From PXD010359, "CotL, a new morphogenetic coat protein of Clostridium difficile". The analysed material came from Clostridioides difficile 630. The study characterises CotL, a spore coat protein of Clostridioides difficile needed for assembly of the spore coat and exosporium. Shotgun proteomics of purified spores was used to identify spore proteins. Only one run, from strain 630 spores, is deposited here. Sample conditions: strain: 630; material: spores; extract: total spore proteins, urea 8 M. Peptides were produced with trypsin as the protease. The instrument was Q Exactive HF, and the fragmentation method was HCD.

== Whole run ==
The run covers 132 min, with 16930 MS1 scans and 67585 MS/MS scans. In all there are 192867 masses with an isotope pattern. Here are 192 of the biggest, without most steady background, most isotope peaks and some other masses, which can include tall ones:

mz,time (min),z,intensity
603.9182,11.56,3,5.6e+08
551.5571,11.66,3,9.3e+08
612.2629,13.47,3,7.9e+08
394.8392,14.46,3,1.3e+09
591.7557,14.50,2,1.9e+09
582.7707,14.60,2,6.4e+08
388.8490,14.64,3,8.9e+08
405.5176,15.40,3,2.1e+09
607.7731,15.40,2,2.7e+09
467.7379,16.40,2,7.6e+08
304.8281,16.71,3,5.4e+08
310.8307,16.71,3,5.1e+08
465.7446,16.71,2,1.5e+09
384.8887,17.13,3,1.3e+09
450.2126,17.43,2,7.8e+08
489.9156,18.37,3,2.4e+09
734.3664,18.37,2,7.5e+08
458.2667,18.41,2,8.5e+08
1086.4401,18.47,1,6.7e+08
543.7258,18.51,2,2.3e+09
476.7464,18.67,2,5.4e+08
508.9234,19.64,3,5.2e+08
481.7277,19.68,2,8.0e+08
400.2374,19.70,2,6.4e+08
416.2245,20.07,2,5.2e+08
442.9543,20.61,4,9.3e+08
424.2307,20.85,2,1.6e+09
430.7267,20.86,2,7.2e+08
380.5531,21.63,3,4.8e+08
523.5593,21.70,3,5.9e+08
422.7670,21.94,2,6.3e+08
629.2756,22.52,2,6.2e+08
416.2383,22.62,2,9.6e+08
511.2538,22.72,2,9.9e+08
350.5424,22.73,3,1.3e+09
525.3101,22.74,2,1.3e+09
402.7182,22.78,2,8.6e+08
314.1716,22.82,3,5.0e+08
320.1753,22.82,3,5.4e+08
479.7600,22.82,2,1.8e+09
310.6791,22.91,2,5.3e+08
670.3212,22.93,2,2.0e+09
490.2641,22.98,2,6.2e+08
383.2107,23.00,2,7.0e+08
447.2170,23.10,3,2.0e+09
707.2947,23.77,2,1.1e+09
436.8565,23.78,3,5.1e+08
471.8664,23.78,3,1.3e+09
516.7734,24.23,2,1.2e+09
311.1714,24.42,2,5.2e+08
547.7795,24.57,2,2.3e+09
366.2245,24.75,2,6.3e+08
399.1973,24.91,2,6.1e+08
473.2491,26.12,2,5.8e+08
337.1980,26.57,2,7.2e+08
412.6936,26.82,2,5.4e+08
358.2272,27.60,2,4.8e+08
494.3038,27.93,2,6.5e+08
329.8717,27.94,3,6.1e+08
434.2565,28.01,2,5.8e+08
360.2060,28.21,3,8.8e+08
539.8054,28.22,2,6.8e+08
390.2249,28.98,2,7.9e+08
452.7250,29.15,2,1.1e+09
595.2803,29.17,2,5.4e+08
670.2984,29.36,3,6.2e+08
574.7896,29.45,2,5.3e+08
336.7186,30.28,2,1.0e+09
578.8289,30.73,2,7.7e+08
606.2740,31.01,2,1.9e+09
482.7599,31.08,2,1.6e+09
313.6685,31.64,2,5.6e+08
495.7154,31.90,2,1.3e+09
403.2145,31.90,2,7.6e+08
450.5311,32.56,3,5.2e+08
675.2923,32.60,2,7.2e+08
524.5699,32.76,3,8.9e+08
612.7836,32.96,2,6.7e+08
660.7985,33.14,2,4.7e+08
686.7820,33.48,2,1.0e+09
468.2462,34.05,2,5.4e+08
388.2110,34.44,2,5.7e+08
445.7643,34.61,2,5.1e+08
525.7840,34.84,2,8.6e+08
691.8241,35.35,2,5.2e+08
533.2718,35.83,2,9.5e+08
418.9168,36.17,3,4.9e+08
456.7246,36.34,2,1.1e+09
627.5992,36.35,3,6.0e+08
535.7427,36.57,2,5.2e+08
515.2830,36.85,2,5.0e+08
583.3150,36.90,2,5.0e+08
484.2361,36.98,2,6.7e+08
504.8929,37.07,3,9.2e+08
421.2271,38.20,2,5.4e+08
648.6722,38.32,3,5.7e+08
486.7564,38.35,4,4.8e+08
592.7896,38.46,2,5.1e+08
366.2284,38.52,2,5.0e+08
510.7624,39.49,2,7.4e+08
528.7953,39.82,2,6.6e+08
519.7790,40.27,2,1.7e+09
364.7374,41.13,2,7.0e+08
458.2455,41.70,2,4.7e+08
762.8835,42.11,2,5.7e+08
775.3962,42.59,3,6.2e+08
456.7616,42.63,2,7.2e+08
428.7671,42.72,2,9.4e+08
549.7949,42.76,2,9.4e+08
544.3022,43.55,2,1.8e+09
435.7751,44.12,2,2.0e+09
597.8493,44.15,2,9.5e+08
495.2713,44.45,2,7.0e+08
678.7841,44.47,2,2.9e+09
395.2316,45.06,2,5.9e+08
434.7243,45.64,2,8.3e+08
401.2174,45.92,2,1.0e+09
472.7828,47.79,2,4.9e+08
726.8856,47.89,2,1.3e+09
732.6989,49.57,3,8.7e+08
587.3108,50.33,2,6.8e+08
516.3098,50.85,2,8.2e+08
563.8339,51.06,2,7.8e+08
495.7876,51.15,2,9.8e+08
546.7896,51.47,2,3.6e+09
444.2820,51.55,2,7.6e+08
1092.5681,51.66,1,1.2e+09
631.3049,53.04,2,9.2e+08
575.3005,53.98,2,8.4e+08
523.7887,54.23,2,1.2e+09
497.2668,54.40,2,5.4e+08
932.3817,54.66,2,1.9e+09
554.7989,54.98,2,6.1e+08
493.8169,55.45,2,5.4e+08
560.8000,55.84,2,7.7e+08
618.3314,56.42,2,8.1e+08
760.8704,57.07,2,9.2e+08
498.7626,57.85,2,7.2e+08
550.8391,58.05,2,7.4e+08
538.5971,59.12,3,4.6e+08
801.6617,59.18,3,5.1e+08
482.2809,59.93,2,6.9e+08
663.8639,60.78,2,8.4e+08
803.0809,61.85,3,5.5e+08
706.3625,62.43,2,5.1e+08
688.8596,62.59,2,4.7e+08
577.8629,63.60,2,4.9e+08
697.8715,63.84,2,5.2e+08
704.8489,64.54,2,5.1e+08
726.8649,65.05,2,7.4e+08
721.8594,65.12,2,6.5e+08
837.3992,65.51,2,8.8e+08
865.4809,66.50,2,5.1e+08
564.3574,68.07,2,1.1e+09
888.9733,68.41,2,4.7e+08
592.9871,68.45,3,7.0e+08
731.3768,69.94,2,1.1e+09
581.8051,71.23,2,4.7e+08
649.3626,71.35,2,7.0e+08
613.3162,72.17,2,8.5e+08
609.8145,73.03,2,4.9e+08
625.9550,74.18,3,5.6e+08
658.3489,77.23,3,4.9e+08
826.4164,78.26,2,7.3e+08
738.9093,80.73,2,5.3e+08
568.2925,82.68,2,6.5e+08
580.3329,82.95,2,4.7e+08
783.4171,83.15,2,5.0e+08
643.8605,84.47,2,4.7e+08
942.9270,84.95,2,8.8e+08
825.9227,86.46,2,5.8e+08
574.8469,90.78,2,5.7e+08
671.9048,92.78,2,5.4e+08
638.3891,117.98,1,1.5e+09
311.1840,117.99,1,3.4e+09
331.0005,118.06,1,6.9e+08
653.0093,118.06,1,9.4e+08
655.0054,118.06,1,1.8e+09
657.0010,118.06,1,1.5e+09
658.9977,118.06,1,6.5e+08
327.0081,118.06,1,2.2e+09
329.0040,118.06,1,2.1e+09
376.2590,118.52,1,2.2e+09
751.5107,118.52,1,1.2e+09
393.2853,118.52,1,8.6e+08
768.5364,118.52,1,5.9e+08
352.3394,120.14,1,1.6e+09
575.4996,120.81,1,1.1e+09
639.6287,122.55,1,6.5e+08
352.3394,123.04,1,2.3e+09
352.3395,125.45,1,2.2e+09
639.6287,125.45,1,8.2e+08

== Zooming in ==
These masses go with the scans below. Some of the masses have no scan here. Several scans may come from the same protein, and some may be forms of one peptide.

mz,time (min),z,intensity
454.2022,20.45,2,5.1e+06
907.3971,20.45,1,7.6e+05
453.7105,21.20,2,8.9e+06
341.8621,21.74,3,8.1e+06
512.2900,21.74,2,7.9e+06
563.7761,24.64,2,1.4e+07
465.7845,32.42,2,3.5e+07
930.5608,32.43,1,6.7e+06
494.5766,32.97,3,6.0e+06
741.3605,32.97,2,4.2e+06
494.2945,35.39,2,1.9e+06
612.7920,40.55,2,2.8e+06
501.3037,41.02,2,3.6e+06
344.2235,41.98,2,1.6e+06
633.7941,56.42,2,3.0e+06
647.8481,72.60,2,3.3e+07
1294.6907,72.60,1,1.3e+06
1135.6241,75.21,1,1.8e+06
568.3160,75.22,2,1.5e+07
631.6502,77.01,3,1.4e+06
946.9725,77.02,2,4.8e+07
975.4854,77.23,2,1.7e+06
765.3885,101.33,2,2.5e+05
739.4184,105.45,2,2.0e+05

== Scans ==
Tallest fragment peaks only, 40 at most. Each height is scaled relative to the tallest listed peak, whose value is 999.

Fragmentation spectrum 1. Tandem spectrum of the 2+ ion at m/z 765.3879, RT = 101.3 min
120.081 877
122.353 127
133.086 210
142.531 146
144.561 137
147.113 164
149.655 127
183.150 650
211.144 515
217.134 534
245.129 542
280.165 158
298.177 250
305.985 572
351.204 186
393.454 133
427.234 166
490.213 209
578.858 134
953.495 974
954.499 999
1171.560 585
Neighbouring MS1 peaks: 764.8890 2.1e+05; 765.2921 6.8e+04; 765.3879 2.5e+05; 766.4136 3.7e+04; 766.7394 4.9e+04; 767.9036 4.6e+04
ID: FPISMPMFNIGFK with an M+1 precursor
How sure: high, 90%
Ion assignments: 147.113 is y1 | 351.204 is y3 | 953.495 is y8 | 1171.560 is y10 | 245.129 is b2 | 427.234 is b4-H2O | 217.134 is a2 | 183.150 is internal PI-CO | 211.144 is internal PI | 280.165 is internal PIS-H2O | 298.177 is internal PIS | 490.213 is internal PMFN | 120.081 is immonium F | 954.499 is y8 isotope

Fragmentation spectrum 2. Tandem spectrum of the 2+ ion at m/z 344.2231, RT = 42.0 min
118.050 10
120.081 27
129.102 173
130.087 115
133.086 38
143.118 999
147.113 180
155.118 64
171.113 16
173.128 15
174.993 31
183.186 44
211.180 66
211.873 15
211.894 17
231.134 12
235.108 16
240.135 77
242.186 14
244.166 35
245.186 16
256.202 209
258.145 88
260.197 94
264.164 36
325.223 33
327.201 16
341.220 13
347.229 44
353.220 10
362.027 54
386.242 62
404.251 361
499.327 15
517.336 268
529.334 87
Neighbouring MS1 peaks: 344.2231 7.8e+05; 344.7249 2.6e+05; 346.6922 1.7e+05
ID: IGGLSLK
How sure: low, 60%
Close rivals: something else [low, 40%]
Ion assignments: 147.113 is y1 | 260.197 is y2 | 347.229 is y3 | 517.336 is y5 | 171.113 is b2 | 341.220 is b4 | 129.102 is y1-H2O | 130.087 is y1-NH3 | 242.186 is y2-H2O | 499.327 is y5-H2O | 143.118 is a2 | 240.135 is internal GLS-H2O | 258.145 is internal GLS

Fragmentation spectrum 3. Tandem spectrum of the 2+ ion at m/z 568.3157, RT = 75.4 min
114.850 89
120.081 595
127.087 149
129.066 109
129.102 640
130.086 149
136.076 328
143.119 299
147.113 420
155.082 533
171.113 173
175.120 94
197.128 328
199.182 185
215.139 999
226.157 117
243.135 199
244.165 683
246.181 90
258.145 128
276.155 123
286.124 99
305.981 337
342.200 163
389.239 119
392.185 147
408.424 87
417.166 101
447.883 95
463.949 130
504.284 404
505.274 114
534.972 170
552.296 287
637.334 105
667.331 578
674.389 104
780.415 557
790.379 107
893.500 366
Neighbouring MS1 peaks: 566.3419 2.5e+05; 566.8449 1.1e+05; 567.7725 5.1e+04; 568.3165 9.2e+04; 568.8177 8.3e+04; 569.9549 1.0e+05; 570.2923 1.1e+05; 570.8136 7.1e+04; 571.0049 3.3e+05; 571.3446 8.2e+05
ID: EIILDYIEK
How sure: very high, 99%
Ion assignments: 147.113 is y1 | 276.155 is y2 | 389.239 is y3 | 667.331 is y5 | 780.415 is y6 | 893.500 is y7 | 243.135 is b2 | 129.102 is y1-H2O | 130.086 is y1-NH3 | 258.145 is y2-H2O | 215.139 is a2 | 342.200 is internal ILD | 392.185 is internal LDY | 136.076 is immonium Y

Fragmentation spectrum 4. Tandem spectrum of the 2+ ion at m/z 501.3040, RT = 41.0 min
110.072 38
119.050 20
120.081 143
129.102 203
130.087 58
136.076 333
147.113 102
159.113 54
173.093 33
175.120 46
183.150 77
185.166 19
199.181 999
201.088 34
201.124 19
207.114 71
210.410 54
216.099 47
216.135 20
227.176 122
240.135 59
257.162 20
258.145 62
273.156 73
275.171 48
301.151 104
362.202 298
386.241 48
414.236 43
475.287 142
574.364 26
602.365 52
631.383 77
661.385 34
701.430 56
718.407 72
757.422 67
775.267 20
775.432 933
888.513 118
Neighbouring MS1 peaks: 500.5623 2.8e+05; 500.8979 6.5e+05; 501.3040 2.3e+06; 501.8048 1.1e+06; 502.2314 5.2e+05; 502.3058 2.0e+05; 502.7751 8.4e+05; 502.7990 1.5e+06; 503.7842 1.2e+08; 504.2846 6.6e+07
ID: LIGSGVISQK
How sure: very high, 99%
Ion assignments: 147.113 is y1 | 275.171 is y2 | 362.202 is y3 | 475.287 is y4 | 631.383 is y6 | 718.407 is y7 | 775.432 is y8 | 888.513 is y9 | 227.176 is b2 | 129.102 is y1-H2O | 130.087 is y1-NH3 | 257.162 is y2-H2O | 258.145 is y2-NH3 | 757.422 is y8-H2O | 199.181 is a2 | 201.124 is internal IS | 216.099 is internal SQ | 301.151 is internal GSGV

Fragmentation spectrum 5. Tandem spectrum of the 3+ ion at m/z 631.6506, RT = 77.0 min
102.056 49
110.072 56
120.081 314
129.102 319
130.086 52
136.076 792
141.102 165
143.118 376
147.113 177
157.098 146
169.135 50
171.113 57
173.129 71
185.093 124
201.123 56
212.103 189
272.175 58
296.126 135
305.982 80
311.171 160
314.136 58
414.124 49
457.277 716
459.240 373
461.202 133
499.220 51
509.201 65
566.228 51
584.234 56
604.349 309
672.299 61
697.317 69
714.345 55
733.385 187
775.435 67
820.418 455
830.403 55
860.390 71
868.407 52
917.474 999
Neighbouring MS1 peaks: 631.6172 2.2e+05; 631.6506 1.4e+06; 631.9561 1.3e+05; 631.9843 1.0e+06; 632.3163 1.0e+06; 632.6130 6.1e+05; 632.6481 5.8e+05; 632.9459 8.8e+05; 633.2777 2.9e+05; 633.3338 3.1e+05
ID: GISNDGGLYVPSEFPNVK
How sure: high, 90%
Ion assignments: 147.113 is y1 | 457.277 is y4 | 604.349 is y5 | 733.385 is y6 | 820.418 is y7 | 917.474 is y8 | 459.240 is y8++ | 171.113 is b2 | 714.345 is b8 | 129.102 is y1-H2O | 130.086 is y1-NH3 | 584.234 is b7-NH3 | 697.317 is b8-NH3 | 860.390 is b9-NH3 | 143.118 is a2 | 157.098 is internal PS-CO | 173.129 is internal IS-CO | 185.093 is internal PS | 201.123 is internal IS | 212.103 is internal PN | 296.126 is internal PSE-H2O | 311.171 is internal PNV | 314.136 is internal PSE | 461.202 is internal PSEF | 672.299 is internal PSEFPN | 102.056 is immonium E | 120.081 is immonium F | 136.076 is immonium Y

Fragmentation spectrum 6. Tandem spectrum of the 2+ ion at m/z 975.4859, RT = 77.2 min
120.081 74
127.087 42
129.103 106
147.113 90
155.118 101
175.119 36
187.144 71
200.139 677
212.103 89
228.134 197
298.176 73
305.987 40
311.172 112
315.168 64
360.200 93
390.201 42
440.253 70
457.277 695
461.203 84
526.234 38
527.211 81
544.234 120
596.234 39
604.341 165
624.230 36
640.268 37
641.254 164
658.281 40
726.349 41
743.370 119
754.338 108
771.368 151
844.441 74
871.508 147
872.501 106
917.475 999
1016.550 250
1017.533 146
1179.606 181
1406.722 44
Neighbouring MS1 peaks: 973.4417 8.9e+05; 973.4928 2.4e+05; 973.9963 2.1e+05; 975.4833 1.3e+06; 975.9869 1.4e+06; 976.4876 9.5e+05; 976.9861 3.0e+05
Against scan 5, the neutral mass is about 57.03 Da heavier. Shared peaks include that scan's y1, y4, y5 and y8. Moved by the same mass: that scan's b2 to 228.134, b8 to 771.368.
ID: [Carbamidomethyl]-GISNDGGLYVPSEFPNVK
How sure: low, 60%
Close rivals: something else [low, 40%]
Ion assignments: 147.113 is y1 | 457.277 is y4 | 604.341 is y5 | 917.475 is y8 | 1016.550 is y9 | 1179.606 is y10 | 1406.722 is y13 | 228.134 is b2 | 315.168 is b3 | 544.234 is b5 | 658.281 is b7 | 771.368 is b8 | 129.103 is y1-H2O | 440.253 is y4-NH3 | 526.234 is b5-H2O | 527.211 is b5-NH3 | 640.268 is b7-H2O | 641.254 is b7-NH3 | 754.338 is b8-NH3 | 200.139 is a2 | 743.370 is a8 | 212.103 is internal PN | 311.172 is internal PNV | 461.203 is internal PSEF | 120.081 is immonium F

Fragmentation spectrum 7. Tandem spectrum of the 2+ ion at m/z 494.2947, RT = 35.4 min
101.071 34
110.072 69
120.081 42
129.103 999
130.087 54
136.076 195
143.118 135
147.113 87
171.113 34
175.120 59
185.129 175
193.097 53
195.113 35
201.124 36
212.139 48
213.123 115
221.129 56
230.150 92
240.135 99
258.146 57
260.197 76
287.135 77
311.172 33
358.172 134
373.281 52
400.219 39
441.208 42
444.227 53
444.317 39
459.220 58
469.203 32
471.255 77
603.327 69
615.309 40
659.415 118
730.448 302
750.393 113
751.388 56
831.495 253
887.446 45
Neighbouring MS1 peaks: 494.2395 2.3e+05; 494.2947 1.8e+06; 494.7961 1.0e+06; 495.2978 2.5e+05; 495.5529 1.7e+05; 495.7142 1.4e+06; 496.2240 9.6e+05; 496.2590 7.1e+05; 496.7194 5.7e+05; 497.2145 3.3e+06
ID: [Carbamidomethyl]-VTASQAIIK
How sure: high, 85%
Close rivals: something else [very low, 15%]
Ion assignments: 147.113 is y1 | 260.197 is y2 | 373.281 is y3 | 444.317 is y4 | 659.415 is y6 | 730.448 is y7 | 831.495 is y8 | 258.146 is b2 | 615.309 is b6 | 130.087 is y1-NH3 | 240.135 is b2-H2O | 311.172 is b3-H2O | 129.103 is a1 | 230.150 is a2 | 185.129 is internal AI | 287.135 is internal ASQ | 358.172 is internal ASQA | 400.219 is internal SQAI | 101.071 is immonium Q

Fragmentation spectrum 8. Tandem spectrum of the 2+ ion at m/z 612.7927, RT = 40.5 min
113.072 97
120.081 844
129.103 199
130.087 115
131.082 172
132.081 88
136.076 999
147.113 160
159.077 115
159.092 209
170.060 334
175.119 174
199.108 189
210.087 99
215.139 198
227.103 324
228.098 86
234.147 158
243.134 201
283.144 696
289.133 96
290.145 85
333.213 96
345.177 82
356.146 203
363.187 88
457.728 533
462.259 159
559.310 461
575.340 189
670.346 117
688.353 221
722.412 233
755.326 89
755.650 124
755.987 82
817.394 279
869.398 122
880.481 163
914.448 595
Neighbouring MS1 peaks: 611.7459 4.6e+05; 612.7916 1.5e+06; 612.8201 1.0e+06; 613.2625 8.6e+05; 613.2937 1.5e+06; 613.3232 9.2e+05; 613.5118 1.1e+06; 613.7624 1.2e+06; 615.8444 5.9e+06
ID: FYPEEPESVK
How sure: very high, 99%
Ion assignments: 147.113 is y1 | 333.213 is y3 | 462.259 is y4 | 559.310 is y5 | 688.353 is y6 | 817.394 is y7 | 914.448 is y8 | 457.728 is y8++ | 129.103 is y1-H2O | 130.087 is y1-NH3 | 670.346 is y6-H2O | 283.144 is a2 | 199.108 is internal PE-CO | 227.103 is internal PE | 356.146 is internal PEE | 120.081 is immonium F | 136.076 is immonium Y

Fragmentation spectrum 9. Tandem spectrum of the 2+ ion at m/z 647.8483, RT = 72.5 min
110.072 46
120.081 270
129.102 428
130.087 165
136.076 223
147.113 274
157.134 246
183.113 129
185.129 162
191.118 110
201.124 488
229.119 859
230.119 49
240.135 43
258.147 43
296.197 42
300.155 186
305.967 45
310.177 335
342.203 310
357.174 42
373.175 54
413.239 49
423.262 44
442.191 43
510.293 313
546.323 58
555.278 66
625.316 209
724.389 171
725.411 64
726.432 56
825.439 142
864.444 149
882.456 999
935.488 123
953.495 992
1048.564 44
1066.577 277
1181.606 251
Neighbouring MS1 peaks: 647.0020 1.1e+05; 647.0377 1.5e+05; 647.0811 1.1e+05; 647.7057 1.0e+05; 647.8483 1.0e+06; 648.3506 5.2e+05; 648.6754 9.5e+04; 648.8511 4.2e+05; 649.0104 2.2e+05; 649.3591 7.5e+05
ID: IDIAGTVDSIYK
How sure: very high, 99%
Ion assignments: 147.113 is y1 | 310.177 is y2 | 423.262 is y3 | 510.293 is y4 | 625.316 is y5 | 724.389 is y6 | 825.439 is y7 | 882.456 is y8 | 953.495 is y9 | 1066.577 is y10 | 1181.606 is y11 | 229.119 is b2 | 342.203 is b3 | 413.239 is b4 | 129.102 is y1-H2O | 130.087 is y1-NH3 | 864.444 is y8-H2O | 935.488 is y9-H2O | 1048.564 is y10-H2O | 201.124 is a2 | 157.134 is internal IA-CO | 185.129 is internal IA | 240.135 is internal GTV-H2O | 258.147 is internal GTV | 300.155 is internal DIA | 373.175 is internal GTVD | 136.076 is immonium Y

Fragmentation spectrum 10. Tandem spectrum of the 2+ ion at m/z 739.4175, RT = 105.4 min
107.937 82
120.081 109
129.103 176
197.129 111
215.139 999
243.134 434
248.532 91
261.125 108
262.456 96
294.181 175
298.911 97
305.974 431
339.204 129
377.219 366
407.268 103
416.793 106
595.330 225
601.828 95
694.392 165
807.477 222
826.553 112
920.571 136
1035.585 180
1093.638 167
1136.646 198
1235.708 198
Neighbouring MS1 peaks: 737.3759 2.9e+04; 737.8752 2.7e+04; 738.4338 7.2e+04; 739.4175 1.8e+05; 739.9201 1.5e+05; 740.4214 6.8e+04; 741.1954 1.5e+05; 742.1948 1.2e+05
ID: EIVTDILVGMLFK
How sure: very high, 99%
Ion assignments: 294.181 is y2 | 407.268 is y3 | 595.330 is y5 | 694.392 is y6 | 807.477 is y7 | 920.571 is y8 | 1035.585 is y9 | 1136.646 is y10 | 1235.708 is y11 | 243.134 is b2 | 129.103 is y1-H2O | 215.139 is a2 | 120.081 is immonium F

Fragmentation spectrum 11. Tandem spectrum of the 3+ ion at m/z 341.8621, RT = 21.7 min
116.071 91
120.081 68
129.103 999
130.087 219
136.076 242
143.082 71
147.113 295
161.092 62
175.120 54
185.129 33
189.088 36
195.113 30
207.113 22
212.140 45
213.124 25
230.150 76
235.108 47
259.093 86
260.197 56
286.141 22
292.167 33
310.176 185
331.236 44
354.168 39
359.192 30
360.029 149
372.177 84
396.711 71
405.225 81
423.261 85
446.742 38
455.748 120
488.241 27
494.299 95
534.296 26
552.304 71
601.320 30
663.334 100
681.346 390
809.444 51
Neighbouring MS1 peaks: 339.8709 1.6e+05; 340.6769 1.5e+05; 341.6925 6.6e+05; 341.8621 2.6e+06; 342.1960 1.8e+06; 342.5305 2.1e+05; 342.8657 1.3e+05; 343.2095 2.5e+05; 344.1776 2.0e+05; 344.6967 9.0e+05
ID: ITKEELYK
How sure: very high, 99%
Ion assignments: 147.113 is y1 | 310.176 is y2 | 423.261 is y3 | 552.304 is y4 | 681.346 is y5 | 809.444 is y6 | 405.225 is y6++ | 455.748 is y7++ | 601.320 is b5 | 129.103 is y1-H2O | 130.087 is y1-NH3 | 292.167 is y2-H2O | 534.296 is y4-H2O | 663.334 is y5-H2O | 396.711 is y6-NH3++ | 446.742 is y7-H2O++ | 212.140 is internal TK-H2O | 230.150 is internal TK | 259.093 is internal EE | 354.168 is internal EEL-H2O | 359.192 is internal TKE | 372.177 is internal EEL | 136.076 is immonium Y

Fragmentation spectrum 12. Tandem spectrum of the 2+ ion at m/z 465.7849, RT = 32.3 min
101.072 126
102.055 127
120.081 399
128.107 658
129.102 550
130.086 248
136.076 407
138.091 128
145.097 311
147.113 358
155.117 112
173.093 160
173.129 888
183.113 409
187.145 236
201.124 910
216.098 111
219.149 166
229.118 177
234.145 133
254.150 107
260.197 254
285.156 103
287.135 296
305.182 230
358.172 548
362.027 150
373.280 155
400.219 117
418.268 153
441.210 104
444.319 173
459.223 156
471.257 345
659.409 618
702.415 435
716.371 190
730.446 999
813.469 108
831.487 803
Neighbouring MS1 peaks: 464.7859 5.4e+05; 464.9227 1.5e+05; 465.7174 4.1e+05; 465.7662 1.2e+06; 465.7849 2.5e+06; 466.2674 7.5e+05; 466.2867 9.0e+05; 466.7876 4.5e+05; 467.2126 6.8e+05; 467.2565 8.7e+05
Against scan 7, the neutral mass is about 57.02 Da lighter. Recurring here: that scan's y1, y2, y3, y4, y6, y7 and y8. Moved by the same mass: that scan's b2 to 201.124.
ID: VTASQAIIK
How sure: very high, 99%
Ion assignments: 147.113 is y1 | 260.197 is y2 | 373.280 is y3 | 444.319 is y4 | 659.409 is y6 | 730.446 is y7 | 831.487 is y8 | 201.124 is b2 | 129.102 is y1-H2O | 130.086 is y1-NH3 | 183.113 is b2-H2O | 254.150 is b3-H2O | 173.129 is a2 | 145.097 is internal TA-CO | 173.093 is internal TA | 216.098 is internal SQ | 287.135 is internal ASQ | 358.172 is internal ASQA | 400.219 is internal SQAI | 101.072 is immonium Q

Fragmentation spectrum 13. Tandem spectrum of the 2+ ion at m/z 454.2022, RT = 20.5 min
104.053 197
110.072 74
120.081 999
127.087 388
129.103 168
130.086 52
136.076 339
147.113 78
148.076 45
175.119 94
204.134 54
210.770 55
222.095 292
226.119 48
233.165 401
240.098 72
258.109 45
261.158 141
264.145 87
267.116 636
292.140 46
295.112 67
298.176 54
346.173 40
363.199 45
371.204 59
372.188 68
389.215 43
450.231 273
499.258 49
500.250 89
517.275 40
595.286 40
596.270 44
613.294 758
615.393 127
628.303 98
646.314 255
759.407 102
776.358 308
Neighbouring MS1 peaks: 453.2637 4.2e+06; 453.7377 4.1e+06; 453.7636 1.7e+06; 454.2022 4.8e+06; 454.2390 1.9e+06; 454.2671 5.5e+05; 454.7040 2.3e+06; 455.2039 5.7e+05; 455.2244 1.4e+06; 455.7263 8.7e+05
ID: MYYSSTR
How sure: very high, 99%
Ion assignments: 175.119 is y1 | 363.199 is y3 | 450.231 is y4 | 613.294 is y5 | 776.358 is y6 | 295.112 is b2 | 346.173 is y3-NH3 | 595.286 is y5-H2O | 596.270 is y5-NH3 | 267.116 is a2 | 104.053 is immonium M | 136.076 is immonium Y

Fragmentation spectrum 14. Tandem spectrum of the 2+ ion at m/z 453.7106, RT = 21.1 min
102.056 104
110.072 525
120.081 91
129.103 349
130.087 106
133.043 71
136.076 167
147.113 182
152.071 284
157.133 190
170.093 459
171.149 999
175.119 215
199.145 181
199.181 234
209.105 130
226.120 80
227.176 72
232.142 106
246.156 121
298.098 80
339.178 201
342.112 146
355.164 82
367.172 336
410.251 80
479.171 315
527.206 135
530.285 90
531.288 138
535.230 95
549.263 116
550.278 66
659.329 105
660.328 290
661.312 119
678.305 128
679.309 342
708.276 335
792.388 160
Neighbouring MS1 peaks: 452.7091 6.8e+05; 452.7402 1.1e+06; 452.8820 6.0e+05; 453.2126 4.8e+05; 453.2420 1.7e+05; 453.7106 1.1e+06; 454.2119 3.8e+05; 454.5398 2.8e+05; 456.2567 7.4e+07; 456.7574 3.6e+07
ID: no confident match

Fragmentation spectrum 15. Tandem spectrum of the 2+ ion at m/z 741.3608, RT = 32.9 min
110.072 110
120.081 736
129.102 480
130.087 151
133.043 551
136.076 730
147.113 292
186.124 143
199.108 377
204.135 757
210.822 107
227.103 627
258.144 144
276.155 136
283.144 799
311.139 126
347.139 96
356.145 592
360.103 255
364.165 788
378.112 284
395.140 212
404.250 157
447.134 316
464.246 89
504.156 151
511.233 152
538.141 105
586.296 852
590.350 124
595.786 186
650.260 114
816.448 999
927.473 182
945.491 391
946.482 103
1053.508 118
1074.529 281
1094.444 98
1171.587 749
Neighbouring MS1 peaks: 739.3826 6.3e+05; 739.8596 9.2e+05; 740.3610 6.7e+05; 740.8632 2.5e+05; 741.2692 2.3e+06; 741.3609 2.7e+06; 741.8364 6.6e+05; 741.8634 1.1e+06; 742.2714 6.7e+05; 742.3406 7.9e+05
Compared with scan 8, this peptide measures about 257.14 Da heavier. The peaks in common include scan 8's y1. Shifted by that mass: that scan's y3 to 590.350 (y5 here), y5 to 816.448 (y7 here), y6 to 945.491 (y8 here), y7 to 1074.529 (y9 here), y8 to 1171.587 (y10 here).
ID: FYPEEPESVKEK
How sure: very high, 99%
Ion assignments: 147.113 is y1 | 276.155 is y2 | 404.250 is y3 | 590.350 is y5 | 816.448 is y7 | 945.491 is y8 | 1074.529 is y9 | 1171.587 is y10 | 586.296 is y10++ | 311.139 is b2 | 129.102 is y1-H2O | 130.087 is y1-NH3 | 258.144 is y2-H2O | 927.473 is y8-H2O | 464.246 is y8-H2O++ | 283.144 is a2 | 199.108 is internal PE-CO | 227.103 is internal PE | 356.145 is internal PEE | 120.081 is immonium F | 136.076 is immonium Y

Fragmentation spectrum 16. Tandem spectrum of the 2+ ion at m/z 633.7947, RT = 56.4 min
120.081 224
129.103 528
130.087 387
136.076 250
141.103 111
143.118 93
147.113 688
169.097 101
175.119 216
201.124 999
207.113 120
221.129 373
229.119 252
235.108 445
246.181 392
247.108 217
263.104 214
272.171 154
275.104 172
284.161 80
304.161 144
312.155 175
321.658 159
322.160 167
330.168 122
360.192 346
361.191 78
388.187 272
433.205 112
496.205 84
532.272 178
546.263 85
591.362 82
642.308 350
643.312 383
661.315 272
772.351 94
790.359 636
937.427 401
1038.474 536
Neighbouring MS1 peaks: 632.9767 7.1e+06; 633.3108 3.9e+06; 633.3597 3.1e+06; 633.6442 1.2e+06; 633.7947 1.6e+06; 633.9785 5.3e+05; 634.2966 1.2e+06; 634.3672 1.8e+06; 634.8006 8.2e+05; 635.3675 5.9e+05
ID: DITFEEVEER
How sure: very high, 99%
Ion assignments: 175.119 is y1 | 304.161 is y2 | 433.205 is y3 | 532.272 is y4 | 661.315 is y5 | 790.359 is y6 | 937.427 is y7 | 1038.474 is y8 | 229.119 is b2 | 330.168 is b3 | 322.160 is y5-H2O++ | 772.351 is y6-H2O | 312.155 is b3-H2O | 201.124 is a2 | 120.081 is immonium F

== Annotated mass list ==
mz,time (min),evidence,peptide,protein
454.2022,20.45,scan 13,MYYSSTR,thrC
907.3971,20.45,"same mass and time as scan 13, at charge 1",MYYSSTR,thrC
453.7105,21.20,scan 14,unknown,-
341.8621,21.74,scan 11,ITKEELYK,"Peptidase, M16 family (Q182Z3)"
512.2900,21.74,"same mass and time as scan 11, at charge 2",ITKEELYK,"Peptidase, M16 family (Q182Z3)"
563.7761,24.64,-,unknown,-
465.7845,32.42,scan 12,VTASQAIIK,thrC
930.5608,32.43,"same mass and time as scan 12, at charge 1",VTASQAIIK,thrC
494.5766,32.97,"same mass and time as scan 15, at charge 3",FYPEEPESVKEK,"Peptidase, M16 family (Q182Z3)"
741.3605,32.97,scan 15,FYPEEPESVKEK,"Peptidase, M16 family (Q182Z3)"
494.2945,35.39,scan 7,[Carbamidomethyl]-VTASQAIIK,thrC
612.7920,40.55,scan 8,FYPEEPESVK,"Peptidase, M16 family (Q182Z3)"
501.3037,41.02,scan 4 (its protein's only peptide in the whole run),LIGSGVISQK,Tryptophan RNA-binding attenuation protein (Q18C00) (rests on one peptide)
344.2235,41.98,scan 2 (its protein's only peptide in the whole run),IGGLSLK (uncertain),"slpA, if the peptide is right (rests on one peptide)"
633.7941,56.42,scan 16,DITFEEVEER,"Peptidase, M16 family (Q182Z3)"
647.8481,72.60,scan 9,IDIAGTVDSIYK,"Peptidase, M16 family (Q182Z3)"
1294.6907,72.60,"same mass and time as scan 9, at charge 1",IDIAGTVDSIYK,"Peptidase, M16 family (Q182Z3)"
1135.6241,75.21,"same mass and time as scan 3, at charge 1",EIILDYIEK,"Peptidase, M16 family (Q182Z3)"
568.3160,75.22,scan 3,EIILDYIEK,"Peptidase, M16 family (Q182Z3)"
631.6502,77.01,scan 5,GISNDGGLYVPSEFPNVK,thrC
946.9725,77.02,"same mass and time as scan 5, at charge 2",GISNDGGLYVPSEFPNVK,thrC
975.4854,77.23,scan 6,[Carbamidomethyl]-GISNDGGLYVPSEFPNVK (uncertain),"thrC, if the peptide is right"
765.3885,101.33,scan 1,FPISMPMFNIGFK with an M+1 precursor,"Peptidase, M16 family (Q182Z3)"
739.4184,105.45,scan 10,EIVTDILVGMLFK,"Peptidase, M16 family (Q182Z3)"

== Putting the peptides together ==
- Scans 1, 3, 8, 9, 10, 11, 15 and 16: 8 peptides of Peptidase, M16 family (CD630_26600, Q182Z3). These scans cover residues 171-190, 236-247, 253-265, 280-292, 338-346 and 401-410 of its 428 residues.
- Scans 5, 7, 12 and 13: 3 peptides of Threonine synthase (thrC, Q185Q9). These scans cover residues 1-7 and 13-39 of its 493 residues. Scan 6 may belong here too.